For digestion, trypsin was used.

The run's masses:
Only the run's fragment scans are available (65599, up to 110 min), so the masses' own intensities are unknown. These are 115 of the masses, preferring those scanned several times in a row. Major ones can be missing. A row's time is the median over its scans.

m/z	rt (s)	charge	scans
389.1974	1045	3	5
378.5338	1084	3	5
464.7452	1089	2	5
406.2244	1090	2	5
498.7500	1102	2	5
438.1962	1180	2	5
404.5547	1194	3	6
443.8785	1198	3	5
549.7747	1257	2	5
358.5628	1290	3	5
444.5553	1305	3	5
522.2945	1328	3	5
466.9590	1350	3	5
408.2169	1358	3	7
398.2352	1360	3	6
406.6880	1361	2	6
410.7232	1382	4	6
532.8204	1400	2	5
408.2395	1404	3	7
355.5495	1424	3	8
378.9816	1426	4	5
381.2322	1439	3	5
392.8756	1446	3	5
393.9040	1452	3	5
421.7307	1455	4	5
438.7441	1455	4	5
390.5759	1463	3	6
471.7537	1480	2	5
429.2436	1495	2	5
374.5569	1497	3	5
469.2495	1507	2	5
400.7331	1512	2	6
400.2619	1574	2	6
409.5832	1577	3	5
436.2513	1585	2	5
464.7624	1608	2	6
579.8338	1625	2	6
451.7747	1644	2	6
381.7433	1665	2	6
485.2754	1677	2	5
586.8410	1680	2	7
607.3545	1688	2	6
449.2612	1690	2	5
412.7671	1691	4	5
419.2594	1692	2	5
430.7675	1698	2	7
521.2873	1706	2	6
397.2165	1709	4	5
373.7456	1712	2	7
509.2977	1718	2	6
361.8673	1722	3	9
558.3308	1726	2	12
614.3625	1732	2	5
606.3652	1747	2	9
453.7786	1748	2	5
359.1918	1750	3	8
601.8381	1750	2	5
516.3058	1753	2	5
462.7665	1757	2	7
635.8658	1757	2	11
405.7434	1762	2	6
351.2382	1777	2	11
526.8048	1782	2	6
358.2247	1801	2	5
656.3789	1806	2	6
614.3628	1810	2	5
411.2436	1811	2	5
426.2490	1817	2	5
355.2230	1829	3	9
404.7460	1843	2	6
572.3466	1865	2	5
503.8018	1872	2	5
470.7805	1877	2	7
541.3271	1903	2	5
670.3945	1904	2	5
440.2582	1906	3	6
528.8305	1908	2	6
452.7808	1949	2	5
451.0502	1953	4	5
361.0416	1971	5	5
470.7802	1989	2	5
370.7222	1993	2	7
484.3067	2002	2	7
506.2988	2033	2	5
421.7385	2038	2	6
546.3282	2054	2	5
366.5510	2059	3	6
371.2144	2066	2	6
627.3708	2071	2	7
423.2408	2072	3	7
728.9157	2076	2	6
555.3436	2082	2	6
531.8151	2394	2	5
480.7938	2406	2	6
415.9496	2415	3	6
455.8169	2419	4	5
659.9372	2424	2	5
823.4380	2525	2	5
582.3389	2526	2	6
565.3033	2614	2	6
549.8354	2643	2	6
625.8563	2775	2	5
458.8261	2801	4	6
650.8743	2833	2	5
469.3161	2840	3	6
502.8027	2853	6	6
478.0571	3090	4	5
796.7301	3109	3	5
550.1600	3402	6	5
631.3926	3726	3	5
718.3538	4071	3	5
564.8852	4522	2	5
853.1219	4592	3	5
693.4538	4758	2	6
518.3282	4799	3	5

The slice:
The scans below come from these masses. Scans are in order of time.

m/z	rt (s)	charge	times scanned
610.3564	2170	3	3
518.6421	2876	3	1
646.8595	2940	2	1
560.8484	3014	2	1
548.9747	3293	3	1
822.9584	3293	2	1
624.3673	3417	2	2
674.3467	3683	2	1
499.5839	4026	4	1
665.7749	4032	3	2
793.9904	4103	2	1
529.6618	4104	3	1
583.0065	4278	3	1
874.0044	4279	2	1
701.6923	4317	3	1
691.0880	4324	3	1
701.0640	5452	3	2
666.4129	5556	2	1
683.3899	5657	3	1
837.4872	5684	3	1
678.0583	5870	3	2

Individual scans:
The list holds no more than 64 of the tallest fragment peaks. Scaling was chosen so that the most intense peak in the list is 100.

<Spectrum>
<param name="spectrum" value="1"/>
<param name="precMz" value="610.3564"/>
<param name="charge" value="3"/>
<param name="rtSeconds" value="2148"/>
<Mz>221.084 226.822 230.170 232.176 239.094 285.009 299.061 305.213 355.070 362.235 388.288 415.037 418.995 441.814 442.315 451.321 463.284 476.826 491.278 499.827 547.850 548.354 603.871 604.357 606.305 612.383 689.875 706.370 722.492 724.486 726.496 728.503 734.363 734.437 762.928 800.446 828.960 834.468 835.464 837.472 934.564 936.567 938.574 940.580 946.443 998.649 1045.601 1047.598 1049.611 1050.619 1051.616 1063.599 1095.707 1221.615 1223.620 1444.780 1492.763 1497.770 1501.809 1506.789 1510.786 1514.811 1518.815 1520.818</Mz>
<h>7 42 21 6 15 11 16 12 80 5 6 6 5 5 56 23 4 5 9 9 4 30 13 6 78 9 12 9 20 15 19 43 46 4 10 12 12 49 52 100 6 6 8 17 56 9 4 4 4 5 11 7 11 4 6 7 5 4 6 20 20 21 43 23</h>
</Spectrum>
Proposed sequence: (+304.21)-GEDQPN(+0.98)K(+304.21)K(+304.21) - 99%
Annotated peaks:
305.21	cleaved tag
362.24	b1
442.32	y2^2
451.32	y1
463.28	a2
491.28	b2
499.83	y3^2
548.35	y4^2
603.87	y5-NH3^2
604.36	parent-H2O^3
606.31	b3
612.38	y5^2
689.88	b7^2
706.37	a4
734.36	b4
946.44	b6
998.65	y3
1095.71	y4

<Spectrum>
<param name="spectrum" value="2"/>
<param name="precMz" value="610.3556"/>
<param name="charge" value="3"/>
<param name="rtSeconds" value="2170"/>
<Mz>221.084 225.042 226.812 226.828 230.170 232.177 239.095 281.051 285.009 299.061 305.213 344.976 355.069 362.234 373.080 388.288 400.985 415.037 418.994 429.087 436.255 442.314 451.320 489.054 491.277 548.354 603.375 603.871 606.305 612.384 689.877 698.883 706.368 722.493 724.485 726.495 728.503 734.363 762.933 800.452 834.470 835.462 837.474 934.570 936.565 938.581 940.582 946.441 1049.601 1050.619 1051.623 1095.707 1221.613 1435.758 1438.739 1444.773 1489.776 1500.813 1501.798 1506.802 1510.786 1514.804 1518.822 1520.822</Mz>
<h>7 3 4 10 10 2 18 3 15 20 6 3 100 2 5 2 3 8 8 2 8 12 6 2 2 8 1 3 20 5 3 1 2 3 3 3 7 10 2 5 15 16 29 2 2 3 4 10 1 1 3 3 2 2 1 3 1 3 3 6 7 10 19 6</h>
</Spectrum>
The same precursor as scan 1 and at about the same time. Recurring here: that scan's b4, b6, b7^2, y1, y2^2, y4, y4^2 and y5^2.
Proposed sequence: (+304.21)-GEDQPN(+0.98)K(+304.21)K(+304.21) - 98%
Annotated peaks:
305.21	cleaved tag
362.23	b1
442.31	y2^2
451.32	y1
491.28	b2
548.35	y4^2
603.87	y5-NH3^2
606.31	b3
612.38	y5^2
689.88	b7^2
706.37	a4
734.36	b4
946.44	b6
1095.71	y4

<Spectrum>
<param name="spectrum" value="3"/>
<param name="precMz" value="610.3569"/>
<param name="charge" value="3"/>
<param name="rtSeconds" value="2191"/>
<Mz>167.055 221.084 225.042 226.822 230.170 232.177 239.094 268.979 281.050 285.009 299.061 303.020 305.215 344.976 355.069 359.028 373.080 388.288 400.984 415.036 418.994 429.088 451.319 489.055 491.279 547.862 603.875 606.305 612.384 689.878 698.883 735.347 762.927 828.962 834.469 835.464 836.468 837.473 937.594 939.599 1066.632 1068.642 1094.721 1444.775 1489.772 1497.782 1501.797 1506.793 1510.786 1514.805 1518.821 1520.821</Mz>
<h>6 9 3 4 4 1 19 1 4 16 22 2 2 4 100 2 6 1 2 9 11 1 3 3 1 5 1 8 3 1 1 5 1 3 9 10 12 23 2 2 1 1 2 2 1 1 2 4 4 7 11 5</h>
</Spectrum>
The same precursor as scan 1. A modification may sit on another residue here, which would move the fragments between the two sites. Recurring here: that scan's b2, b3, b7^2, y1 and y5^2.
Proposed sequence: (+304.21)-GEDQ(+0.98)PNK(+304.21)K(+304.21) - 55%
Annotated peaks:
305.22	cleaved tag
451.32	y1
491.28	b2
547.86	y4^2
603.88	y5-NH3^2
606.31	b3
612.38	y5^2
689.88	b7^2
735.35	b4
1094.72	y4

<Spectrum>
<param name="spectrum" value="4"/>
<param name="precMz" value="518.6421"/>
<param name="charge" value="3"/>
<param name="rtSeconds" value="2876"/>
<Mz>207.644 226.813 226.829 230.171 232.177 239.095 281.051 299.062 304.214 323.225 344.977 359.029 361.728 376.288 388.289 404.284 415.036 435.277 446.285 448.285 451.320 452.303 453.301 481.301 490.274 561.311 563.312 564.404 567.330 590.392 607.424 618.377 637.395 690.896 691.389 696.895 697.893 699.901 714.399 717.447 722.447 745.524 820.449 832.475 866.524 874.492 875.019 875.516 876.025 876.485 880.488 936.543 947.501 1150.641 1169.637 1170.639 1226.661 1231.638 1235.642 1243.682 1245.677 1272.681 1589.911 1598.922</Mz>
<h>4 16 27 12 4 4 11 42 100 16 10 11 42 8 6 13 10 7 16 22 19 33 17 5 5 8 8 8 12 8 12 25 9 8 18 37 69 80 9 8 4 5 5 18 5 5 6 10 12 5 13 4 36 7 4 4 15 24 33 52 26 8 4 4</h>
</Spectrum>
Proposed sequence: (+304.21)-VDVVDDK(+304.21)R - 95%
Annotated peaks:
304.21	y2^2
361.73	y3^2
376.29	a1
404.28	b1
607.42	y2
618.38	b3
717.45	b4
722.45	y3
820.45	y4-NH3
832.48	b5
936.54	y5
947.50	b6
1150.64	y7

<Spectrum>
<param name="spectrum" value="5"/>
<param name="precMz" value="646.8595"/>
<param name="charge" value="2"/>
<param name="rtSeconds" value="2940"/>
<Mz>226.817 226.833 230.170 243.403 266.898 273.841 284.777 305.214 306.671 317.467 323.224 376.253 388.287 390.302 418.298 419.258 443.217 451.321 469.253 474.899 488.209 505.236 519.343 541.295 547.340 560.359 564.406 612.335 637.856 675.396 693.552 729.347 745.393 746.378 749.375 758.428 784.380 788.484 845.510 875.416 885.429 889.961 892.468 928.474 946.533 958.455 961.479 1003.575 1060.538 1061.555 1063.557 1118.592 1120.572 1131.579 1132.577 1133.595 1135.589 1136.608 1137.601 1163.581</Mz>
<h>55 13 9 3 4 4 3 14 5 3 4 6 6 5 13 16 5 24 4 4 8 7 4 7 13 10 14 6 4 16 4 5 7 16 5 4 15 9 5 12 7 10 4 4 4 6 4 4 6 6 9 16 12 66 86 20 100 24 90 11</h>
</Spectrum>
Proposed sequence: (+304.21)-LEQIGTGDR - 99%
Annotated peaks:
305.21	cleaved tag
390.30	a1
418.30	b1
488.21	y5-NH3
505.24	y5
519.34	a2
547.34	b2
637.86	parent-H2O^2
675.40	b3
729.35	y7-NH3
746.38	y7
788.48	b4
845.51	b5
875.42	y8
1003.58	b7
1118.59	b8

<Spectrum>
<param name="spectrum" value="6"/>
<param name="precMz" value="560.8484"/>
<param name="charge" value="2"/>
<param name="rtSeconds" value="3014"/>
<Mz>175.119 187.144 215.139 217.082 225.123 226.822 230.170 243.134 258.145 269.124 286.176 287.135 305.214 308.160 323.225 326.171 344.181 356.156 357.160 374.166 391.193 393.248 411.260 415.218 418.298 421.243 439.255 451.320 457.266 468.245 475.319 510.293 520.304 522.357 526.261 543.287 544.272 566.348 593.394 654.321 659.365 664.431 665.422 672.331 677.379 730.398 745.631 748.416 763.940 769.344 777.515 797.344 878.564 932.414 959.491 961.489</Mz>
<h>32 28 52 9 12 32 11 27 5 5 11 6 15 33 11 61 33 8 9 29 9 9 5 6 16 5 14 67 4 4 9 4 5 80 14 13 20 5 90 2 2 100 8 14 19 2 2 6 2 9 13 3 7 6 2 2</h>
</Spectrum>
Proposed sequence: EITIAAAK(+304.21) - 99%
Annotated peaks:
215.14	a2
225.12	b2-H2O
243.13	b2
286.18	internal-TIA
305.21	cleaved tag
326.17	b3-H2O
344.18	b3
439.26	b4-H2O
451.32	y1
457.27	b4
510.29	b5-H2O
522.36	y2
593.39	y3
664.43	y4
777.52	y5
878.56	y6

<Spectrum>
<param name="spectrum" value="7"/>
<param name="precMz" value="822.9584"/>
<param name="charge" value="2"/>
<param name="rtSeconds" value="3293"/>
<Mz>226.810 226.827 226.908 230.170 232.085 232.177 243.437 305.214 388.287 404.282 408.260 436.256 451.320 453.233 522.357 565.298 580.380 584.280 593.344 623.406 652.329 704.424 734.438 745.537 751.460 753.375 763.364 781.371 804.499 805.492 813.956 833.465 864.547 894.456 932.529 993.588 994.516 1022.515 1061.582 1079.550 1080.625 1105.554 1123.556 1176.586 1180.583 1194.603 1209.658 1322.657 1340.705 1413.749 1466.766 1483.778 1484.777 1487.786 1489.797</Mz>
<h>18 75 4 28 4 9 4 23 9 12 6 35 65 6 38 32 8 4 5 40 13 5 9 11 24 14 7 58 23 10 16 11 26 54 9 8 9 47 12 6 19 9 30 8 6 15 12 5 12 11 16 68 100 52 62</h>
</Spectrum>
Proposed sequence: (+304.21)-MESELQTAK(+304.21) - 99%
Annotated peaks:
305.21	cleaved tag
408.26	a1
436.26	b1
451.32	y1
522.36	y2
565.30	b2
623.41	y3
652.33	b3
734.44	y4-NH3
751.46	y4
753.38	a4
763.36	b4-H2O
781.37	b4
813.96	parent-H2O^2
864.55	y5
894.46	b5
993.59	y6
994.52	a6
1022.52	b6
1080.63	y7
1105.55	b7-H2O
1123.56	b7
1176.59	b8-H2O
1194.60	b8
1209.66	y8

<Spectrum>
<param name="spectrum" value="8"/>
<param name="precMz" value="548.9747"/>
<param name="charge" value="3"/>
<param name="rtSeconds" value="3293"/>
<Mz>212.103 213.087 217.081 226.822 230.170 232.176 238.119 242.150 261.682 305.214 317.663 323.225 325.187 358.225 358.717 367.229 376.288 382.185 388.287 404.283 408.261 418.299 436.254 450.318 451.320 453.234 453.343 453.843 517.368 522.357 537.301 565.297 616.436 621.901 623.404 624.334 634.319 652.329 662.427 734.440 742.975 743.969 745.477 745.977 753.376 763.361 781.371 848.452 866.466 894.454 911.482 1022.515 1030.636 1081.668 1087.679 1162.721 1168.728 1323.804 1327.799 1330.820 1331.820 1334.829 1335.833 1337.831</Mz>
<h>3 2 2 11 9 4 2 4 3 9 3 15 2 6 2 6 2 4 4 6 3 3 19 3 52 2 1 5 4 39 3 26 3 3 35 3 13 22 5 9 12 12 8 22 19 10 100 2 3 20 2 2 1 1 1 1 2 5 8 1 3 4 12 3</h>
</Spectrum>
The same neutral mass as scan 7, at another charge and at about the same time. Recurring here: that scan's b2, b3, b4, b5, b6, y1, y2 and y3.
Proposed sequence: (+304.21)-MESELQTAK(+304.21) - 99%
Annotated peaks:
217.08	internal-ES
242.15	internal-LQ
261.68	y2^2
305.21	cleaved tag
367.23	y4-H2O^2
408.26	a1
436.25	b1
451.32	y1
522.36	y2
537.30	a2
565.30	b2
623.40	y3
624.33	a3
634.32	b3-H2O
652.33	b3
734.44	y4-NH3
753.38	a4
763.36	b4-H2O
781.37	b4
866.47	a5
894.45	b5
1022.52	b6

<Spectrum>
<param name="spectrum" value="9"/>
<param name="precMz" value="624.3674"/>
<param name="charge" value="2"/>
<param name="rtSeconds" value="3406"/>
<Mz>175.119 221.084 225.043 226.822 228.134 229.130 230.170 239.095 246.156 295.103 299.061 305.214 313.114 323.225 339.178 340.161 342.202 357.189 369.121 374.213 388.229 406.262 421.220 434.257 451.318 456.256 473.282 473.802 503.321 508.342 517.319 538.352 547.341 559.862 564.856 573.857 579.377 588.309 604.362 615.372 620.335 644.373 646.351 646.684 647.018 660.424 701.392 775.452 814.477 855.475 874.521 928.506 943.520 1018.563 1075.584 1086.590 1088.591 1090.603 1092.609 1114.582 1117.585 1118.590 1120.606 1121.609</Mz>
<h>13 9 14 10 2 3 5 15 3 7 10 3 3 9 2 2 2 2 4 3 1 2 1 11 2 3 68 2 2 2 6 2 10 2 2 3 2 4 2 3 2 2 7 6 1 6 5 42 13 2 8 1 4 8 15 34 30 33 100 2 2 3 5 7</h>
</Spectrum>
Proposed sequence: (+304.21)-EILDVQAR - 95%
Annotated peaks:
175.12	y1
229.13	y2-NH3
246.16	y2
305.21	cleaved tag
342.20	internal-ILD
357.19	y3-NH3
374.21	y3
406.26	a1
434.26	b1
456.26	y4-NH3
473.28	y4
547.34	b2
588.31	y5
660.42	b3
701.39	y6
775.45	b4
814.48	y7
874.52	b5

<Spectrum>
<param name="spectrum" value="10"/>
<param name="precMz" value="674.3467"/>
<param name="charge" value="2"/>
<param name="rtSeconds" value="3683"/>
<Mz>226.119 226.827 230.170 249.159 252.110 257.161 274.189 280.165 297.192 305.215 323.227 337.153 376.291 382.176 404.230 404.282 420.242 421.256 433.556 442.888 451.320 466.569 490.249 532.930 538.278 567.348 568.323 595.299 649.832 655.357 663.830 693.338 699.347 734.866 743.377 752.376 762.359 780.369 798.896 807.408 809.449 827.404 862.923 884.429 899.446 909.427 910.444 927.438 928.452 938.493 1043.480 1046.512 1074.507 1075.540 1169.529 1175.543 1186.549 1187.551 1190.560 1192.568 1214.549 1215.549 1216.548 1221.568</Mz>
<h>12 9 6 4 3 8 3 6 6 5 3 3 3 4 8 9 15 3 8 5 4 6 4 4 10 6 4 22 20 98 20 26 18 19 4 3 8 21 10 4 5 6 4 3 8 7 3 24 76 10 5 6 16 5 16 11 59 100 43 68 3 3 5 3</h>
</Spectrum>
Proposed sequence: (+304.21)-DTGDSFFVR - 99%
Annotated peaks:
257.16	y2-NH3
274.19	y2
305.22	cleaved tag
382.18	internal-SFF
404.23	y3-NH3
420.24	b1
421.26	y3
568.32	y4
655.36	y5
693.34	b4
752.38	y6-H2O
762.36	b5-H2O
780.37	b5
827.40	y7
899.45	a6
909.43	b6-H2O
910.44	y8-H2O
927.44	b6
928.45	y8
1046.51	a7
1074.51	b7

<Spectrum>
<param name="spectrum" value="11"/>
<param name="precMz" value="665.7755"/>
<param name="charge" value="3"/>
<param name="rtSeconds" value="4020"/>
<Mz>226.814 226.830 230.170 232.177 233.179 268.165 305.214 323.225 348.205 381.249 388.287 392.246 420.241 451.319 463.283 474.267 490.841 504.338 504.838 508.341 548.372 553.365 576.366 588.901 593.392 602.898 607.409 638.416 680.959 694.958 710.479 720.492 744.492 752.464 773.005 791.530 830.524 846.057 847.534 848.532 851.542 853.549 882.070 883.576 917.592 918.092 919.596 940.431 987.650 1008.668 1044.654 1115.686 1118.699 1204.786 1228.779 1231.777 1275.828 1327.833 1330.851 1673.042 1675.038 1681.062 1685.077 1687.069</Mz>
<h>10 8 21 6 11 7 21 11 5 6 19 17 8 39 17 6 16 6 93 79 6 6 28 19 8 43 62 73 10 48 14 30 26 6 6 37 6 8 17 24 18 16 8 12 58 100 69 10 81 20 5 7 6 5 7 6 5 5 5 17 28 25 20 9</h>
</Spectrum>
Proposed sequence: (+304.21)-SALK(+304.21)PVAIVGK(+304.21) - 99%
Annotated peaks:
268.17	internal-PVA
305.21	cleaved tag
381.25	internal-PVAI
392.25	b1
451.32	y1
463.28	b2
504.84	b4^2
508.34	y2
548.37	a3
553.37	b5^2
576.37	b3
602.90	b6^2
607.41	y3
638.42	b7^2
694.96	b8^2
710.48	y8^2
720.49	y4
744.49	b9^2
773.01	b10^2
791.53	y5
987.65	y7
1008.67	b4
1204.79	b6
1275.83	b7

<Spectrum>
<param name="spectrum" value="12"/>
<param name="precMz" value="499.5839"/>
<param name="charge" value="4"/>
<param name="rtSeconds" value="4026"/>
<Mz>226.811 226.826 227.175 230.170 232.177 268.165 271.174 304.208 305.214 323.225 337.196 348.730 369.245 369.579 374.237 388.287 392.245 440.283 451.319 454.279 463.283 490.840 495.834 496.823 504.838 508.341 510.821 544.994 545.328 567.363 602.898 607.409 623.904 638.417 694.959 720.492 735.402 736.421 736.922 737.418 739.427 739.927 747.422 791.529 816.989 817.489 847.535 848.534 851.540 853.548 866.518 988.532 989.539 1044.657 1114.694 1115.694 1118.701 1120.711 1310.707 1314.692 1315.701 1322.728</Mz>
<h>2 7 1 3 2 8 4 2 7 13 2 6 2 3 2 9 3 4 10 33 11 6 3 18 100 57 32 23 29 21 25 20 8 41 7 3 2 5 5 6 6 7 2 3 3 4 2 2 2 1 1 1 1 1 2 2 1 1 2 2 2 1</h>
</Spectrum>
The same neutral mass as scan 11, in a different charge state and at about the same time. Recurring here: scan 11's b6^2, b7^2, b8^2, y1, y2, y3, y4 and y5.
Proposed sequence: (+304.21)-SALK(+304.21)PVAIVGK(+304.21) - 99%
Annotated peaks:
268.17	internal-PVA
304.21	y3^2
305.21	cleaved tag
392.25	b1
451.32	y1
463.28	b2
495.83	b4-H2O^2
504.84	b4^2
508.34	y2
602.90	b6^2
607.41	y3
638.42	b7^2
694.96	b8^2
720.49	y4
791.53	y5

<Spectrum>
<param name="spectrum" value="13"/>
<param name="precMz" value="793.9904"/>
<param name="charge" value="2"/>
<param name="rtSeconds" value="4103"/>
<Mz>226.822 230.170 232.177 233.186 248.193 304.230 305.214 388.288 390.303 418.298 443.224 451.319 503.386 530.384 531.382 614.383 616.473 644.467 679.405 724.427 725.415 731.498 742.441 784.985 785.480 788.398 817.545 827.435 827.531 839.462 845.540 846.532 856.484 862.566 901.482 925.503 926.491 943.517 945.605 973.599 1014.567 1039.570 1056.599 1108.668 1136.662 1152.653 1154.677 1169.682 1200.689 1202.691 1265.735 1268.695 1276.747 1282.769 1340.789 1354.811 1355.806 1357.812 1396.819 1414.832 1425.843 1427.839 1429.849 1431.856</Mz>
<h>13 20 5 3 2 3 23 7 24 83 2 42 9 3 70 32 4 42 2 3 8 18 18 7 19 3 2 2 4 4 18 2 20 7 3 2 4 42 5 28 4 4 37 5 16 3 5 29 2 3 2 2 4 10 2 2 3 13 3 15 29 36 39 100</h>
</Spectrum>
Proposed sequence: (+304.21)-LILSNQYK(+304.21) - 99%
Annotated peaks:
305.21	cleaved tag
390.30	a1
418.30	b1
443.22	internal-LSNQ
451.32	y1
503.39	a2
531.38	b2
614.38	y2
616.47	a3
644.47	b3
724.43	y3-H2O
725.42	y3-NH3
731.50	b4
742.44	y3
784.99	parent-H2O^2
785.48	parent-NH3^2
817.55	a5
827.53	b5-H2O
839.46	y4-NH3
845.54	b5
856.48	y4
925.50	y5-H2O
926.49	y5-NH3
943.52	y5
945.61	a6
973.60	b6
1039.57	y6-NH3
1056.60	y6
1108.67	a7
1136.66	b7
1152.65	y7-NH3
1169.68	y7

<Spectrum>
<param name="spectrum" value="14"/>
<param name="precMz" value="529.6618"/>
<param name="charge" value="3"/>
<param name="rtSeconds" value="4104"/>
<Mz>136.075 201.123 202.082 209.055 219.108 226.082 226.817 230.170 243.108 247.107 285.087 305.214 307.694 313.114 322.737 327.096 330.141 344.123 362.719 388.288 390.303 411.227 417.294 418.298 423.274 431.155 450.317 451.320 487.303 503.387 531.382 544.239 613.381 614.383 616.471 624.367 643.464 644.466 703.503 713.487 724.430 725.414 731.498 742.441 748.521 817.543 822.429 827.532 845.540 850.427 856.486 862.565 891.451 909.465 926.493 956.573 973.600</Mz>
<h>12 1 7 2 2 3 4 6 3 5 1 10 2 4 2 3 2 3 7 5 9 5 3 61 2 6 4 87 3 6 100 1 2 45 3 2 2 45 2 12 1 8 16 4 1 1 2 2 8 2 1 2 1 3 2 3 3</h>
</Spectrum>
Same neutral mass as scan 13, in a different charge state and at about the same time. Recurring here: that scan's b3, b4, b5, b6, y1, y2, y3 and y4.
Proposed sequence: (+304.21)-LILSNQYK(+304.21) - 99%
Annotated peaks:
136.08	imm. Y
201.12	internal-LS
202.08	internal-SN
243.11	internal-NQ
305.21	cleaved tag
307.69	y2^2
330.14	internal-SNQ
390.30	a1
418.30	b1
451.32	y1
503.39	a2
531.38	b2
614.38	y2
616.47	a3
644.47	b3
703.50	a4
713.49	b4-H2O
724.43	y3-H2O
725.41	y3-NH3
731.50	b4
742.44	y3
817.54	a5
827.53	b5-H2O
845.54	b5
856.49	y4
926.49	y5-NH3
956.57	b6-NH3
973.60	b6

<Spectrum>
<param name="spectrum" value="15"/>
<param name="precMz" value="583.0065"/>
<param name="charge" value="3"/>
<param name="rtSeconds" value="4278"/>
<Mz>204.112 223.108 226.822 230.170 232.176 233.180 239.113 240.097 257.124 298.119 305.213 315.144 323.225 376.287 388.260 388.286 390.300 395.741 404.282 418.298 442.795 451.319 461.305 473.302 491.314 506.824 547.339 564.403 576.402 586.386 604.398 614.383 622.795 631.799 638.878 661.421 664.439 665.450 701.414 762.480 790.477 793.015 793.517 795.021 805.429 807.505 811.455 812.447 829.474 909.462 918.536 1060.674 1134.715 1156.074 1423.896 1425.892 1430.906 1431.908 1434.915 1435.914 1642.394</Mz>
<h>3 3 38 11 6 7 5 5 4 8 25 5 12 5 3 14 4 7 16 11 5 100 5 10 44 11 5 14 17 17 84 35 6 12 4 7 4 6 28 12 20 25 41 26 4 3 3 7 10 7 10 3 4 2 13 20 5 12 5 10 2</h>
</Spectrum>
Proposed sequence: (+304.21)-VSLWQQSYK(+304.21) - 99%
Annotated peaks:
257.12	internal-QQ
305.21	cleaved tag
315.14	internal-WQ
376.29	a1
404.28	b1
451.32	y1
473.30	b2-H2O
491.31	b2
576.40	a3
586.39	b3-H2O
604.40	b3
614.38	y2
701.41	y3
762.48	a4
790.48	b4
811.46	y4-H2O
812.45	y4-NH3
829.47	y4
918.54	b5

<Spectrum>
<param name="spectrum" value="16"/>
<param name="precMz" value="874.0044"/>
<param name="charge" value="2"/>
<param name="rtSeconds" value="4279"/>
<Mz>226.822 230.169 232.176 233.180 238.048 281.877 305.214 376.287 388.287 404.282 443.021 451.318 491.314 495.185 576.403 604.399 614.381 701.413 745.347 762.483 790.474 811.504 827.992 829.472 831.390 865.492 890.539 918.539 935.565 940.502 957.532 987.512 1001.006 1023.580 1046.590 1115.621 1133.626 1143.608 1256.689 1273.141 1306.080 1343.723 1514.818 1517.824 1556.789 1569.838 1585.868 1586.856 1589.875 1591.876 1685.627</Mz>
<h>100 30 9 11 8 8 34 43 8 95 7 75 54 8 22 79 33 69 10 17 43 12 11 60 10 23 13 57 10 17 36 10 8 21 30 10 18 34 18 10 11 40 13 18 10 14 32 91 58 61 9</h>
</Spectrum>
Same neutral mass as scan 15, in a different charge state and at about the same time. The peaks in common include that scan's b2, b3, b4, b5, y1, y2, y3 and y4.
Proposed sequence: (+304.21)-VSLWQQSYK(+304.21) - 99%
Annotated peaks:
305.21	cleaved tag
376.29	a1
404.28	b1
451.32	y1
491.31	b2
576.40	a3
604.40	b3
614.38	y2
701.41	y3
762.48	a4
790.47	b4
829.47	y4
865.49	parent-NH3^2
890.54	a5
918.54	b5
940.50	y5-NH3
957.53	y5
1046.59	b6
1115.62	b7-H2O
1133.63	b7
1143.61	y6
1256.69	y7
1343.72	y8

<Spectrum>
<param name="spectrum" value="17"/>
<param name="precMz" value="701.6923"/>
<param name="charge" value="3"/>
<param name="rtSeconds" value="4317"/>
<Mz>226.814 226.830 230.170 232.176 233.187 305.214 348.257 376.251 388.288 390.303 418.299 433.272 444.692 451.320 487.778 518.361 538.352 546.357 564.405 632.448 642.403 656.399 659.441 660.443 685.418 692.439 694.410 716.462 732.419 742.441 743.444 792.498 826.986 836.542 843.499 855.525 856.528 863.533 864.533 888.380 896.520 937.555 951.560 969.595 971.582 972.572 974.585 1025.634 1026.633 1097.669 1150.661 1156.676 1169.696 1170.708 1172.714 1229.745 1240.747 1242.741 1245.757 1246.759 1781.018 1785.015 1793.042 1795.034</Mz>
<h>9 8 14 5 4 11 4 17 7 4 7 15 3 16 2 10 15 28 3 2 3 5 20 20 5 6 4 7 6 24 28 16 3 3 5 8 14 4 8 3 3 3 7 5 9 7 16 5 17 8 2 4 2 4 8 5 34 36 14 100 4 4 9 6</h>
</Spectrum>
Proposed sequence: (+304.21)-GVAEAIEAVAHGDESTSR - 60%
Annotated peaks:
305.21	cleaved tag
444.69	y8^2
732.42	b5
888.38	y8
Likely also present: (+304.21)-AGLIGFSK(+304.21), charge 2, m/z 700.94; its peaks: b2 433.27, y1 451.32, y2 538.35, b3 546.36, b4 659.44, y3 685.42, b5 716.46, y4 742.44, y5 855.53, b6 863.53, y7 1025.63

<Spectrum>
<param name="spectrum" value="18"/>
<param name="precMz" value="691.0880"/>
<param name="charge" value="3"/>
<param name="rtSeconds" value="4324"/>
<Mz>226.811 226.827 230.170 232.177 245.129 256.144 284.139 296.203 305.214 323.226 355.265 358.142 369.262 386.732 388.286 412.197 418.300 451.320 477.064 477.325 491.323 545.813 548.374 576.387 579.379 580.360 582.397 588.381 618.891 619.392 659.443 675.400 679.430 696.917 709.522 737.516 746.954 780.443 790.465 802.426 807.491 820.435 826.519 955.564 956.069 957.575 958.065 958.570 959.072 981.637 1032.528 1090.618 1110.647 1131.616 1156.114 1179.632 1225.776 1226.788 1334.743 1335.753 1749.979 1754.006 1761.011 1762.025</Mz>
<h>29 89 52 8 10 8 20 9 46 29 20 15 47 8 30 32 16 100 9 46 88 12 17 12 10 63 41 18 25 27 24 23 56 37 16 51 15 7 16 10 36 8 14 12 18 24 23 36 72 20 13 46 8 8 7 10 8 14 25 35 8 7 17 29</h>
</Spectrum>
Proposed sequence: (+304.21)-K(+304.21)PFPWQVEK(+304.21) - 99%
Annotated peaks:
305.21	cleaved tag
369.26	b1^2
412.20	internal-PWQ
451.32	y1
491.32	b3^2
545.81	y6^2
580.36	y2
679.43	y3
696.92	b6^2
709.52	a1
737.52	b1
790.47	y4-NH3
807.49	y4
981.64	b3
1090.62	y6
1334.74	y8
1335.75	y8 iso1

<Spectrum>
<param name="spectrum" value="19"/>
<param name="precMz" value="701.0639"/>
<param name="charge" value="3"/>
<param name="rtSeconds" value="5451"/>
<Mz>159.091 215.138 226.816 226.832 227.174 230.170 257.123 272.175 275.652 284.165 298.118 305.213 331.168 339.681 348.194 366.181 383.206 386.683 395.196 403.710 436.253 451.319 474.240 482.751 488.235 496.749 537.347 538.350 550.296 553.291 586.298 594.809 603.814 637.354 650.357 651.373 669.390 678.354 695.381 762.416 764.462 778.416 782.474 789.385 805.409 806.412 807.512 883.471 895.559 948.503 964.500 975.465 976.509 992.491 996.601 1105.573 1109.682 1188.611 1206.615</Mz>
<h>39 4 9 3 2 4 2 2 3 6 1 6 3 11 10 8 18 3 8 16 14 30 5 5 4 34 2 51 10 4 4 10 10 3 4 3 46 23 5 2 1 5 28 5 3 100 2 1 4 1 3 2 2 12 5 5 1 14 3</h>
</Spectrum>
Proposed sequence: (+304.21)-MNQQWLTILMSK(+304.21) - 99%
Annotated peaks:
159.09	imm. W
215.14	internal-LT
227.17	internal-IL
257.12	internal-QQ
305.21	cleaved tag
436.25	b1
451.32	y1
538.35	y2
550.30	b2
650.36	a3
651.37	y3-H2O
669.39	y3
678.35	b3
695.38	parent-NH3^3
764.46	y4-H2O
778.42	a4
782.47	y4
789.39	b4-NH3
806.41	b4
895.56	y5
964.50	a5
975.47	b5-NH3
992.49	b5
996.60	y6
1105.57	b6
1109.68	y7
1188.61	b7-H2O
1206.62	b7

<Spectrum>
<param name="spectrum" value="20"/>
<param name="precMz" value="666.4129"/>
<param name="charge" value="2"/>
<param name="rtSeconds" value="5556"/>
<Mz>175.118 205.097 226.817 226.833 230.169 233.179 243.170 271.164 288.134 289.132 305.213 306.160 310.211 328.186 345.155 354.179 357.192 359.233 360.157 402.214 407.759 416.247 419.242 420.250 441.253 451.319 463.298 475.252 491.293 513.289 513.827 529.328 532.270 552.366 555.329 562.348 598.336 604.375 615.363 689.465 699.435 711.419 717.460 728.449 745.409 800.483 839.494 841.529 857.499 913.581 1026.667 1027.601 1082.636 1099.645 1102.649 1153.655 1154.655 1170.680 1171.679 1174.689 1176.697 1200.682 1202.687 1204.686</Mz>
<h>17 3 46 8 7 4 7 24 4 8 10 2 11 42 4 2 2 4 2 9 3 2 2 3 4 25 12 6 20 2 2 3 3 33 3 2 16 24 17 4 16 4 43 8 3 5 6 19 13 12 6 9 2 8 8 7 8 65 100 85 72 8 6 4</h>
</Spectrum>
Proposed sequence: (+304.21)-WLLPVLMR - 99%
Annotated peaks:
175.12	y1
289.13	y2-NH3
305.21	cleaved tag
306.16	y2
310.21	internal-LPV
402.21	y3-NH3
419.24	y3
441.25	internal-PVLM
463.30	a1
491.29	b1
598.34	y5-NH3
604.38	b2
615.36	y5
689.47	a3
711.42	y6-NH3
717.46	b3
728.45	y6
841.53	y7
913.58	b5
1026.67	b6

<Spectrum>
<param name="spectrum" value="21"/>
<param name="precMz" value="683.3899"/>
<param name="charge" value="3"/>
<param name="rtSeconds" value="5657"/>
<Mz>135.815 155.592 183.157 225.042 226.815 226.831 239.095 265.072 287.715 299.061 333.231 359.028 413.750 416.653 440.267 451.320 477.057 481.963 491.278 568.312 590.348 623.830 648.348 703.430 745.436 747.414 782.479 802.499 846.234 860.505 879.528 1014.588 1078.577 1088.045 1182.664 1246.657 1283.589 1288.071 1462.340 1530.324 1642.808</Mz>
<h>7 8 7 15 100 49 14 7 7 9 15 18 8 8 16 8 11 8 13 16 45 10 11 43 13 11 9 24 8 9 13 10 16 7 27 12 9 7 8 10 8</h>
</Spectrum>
Proposed sequence: (+304.21)-ADVIVPAAM(+15.99)LVQTIMR - 99%
Annotated peaks:
491.28	b2
590.35	b3
623.83	y11^2
648.35	y5
703.43	b4
747.41	y6
802.50	b5
860.51	y7
1078.58	y9
1182.66	y11-CH4SO
1246.66	y11

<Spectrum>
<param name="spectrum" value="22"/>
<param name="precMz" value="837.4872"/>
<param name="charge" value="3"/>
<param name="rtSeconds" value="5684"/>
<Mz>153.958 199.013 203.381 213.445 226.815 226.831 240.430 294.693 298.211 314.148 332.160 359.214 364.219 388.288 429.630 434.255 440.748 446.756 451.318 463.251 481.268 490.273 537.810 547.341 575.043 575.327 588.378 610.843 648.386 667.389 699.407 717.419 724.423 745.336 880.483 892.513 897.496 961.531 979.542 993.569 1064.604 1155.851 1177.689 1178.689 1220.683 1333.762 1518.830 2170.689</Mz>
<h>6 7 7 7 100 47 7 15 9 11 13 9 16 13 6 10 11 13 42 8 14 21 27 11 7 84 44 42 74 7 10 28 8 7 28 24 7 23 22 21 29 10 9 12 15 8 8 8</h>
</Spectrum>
Proposed sequence: (+304.21)-EITPFSLGALIALYEHK(+304.21) - 99%
Annotated peaks:
294.69	y2^2
298.21	internal-ALI
314.15	internal-PFS-H2O
332.16	internal-PFS
359.21	y3^2
434.26	b1
440.75	y4^2
451.32	y1
547.34	b2
588.38	y2
648.39	b3
699.41	y3-H2O
717.42	y3
880.48	y4
892.51	b5
961.53	b6-H2O
979.54	b6
993.57	y5
1064.60	y6
1177.69	y7
1178.69	y7 iso1
1220.68	b9
1333.76	b10

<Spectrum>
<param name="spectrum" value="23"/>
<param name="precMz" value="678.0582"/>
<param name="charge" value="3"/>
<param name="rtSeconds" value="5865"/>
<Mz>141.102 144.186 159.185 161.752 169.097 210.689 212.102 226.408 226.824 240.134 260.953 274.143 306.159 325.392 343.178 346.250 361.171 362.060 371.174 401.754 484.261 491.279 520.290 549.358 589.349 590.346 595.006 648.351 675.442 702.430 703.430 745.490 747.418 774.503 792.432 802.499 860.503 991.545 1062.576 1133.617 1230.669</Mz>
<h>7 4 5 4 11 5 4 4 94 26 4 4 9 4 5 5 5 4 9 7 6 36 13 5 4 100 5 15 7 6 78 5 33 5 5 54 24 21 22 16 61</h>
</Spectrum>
Relative to scan 21, this peptide measures about 16.00 Da lighter. The peaks in common include that scan's b2, b3, b4, b5, y5, y6 and y7. Moved by the same mass: scan 21's y9 to 1062.58, y11 to 1230.67.
Proposed sequence: (+304.21)-ADVIVPAAMLVQTIMR - 99%
Annotated peaks:
141.10	internal-PA-CO
169.10	internal-PA
240.13	internal-PAA
306.16	y2
371.17	internal-PAAM
484.26	internal-PAAML
491.28	b2
520.29	y4
590.35	b3
648.35	y5
703.43	b4
747.42	y6
774.50	a5
802.50	b5
860.50	y7
991.55	y8
1062.58	y9
1133.62	y10
1230.67	y11

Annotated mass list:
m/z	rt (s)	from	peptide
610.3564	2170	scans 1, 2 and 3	(+304.21)-GEDQPN(+0.98)K(+304.21)K(+304.21)
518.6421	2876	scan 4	(+304.21)-VDVVDDK(+304.21)R
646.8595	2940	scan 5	(+304.21)-LEQIGTGDR
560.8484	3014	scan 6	EITIAAAK(+304.21)
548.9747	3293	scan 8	(+304.21)-MESELQTAK(+304.21)
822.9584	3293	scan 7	(+304.21)-MESELQTAK(+304.21)
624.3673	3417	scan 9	(+304.21)-EILDVQAR
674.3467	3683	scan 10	(+304.21)-DTGDSFFVR
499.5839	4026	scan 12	(+304.21)-SALK(+304.21)PVAIVGK(+304.21)
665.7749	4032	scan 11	(+304.21)-SALK(+304.21)PVAIVGK(+304.21)
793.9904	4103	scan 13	(+304.21)-LILSNQYK(+304.21)
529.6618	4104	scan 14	(+304.21)-LILSNQYK(+304.21)
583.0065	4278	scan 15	(+304.21)-VSLWQQSYK(+304.21)
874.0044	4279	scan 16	(+304.21)-VSLWQQSYK(+304.21)
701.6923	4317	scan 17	(+304.21)-GVAEAIEAVAHGDESTSR (uncertain)
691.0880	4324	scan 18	(+304.21)-K(+304.21)PFPWQVEK(+304.21)
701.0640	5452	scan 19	(+304.21)-MNQQWLTILMSK(+304.21)
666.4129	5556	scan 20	(+304.21)-WLLPVLMR
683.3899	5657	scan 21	(+304.21)-ADVIVPAAM(+15.99)LVQTIMR
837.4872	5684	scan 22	(+304.21)-EITPFSLGALIALYEHK(+304.21)
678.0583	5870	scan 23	(+304.21)-ADVIVPAAMLVQTIMR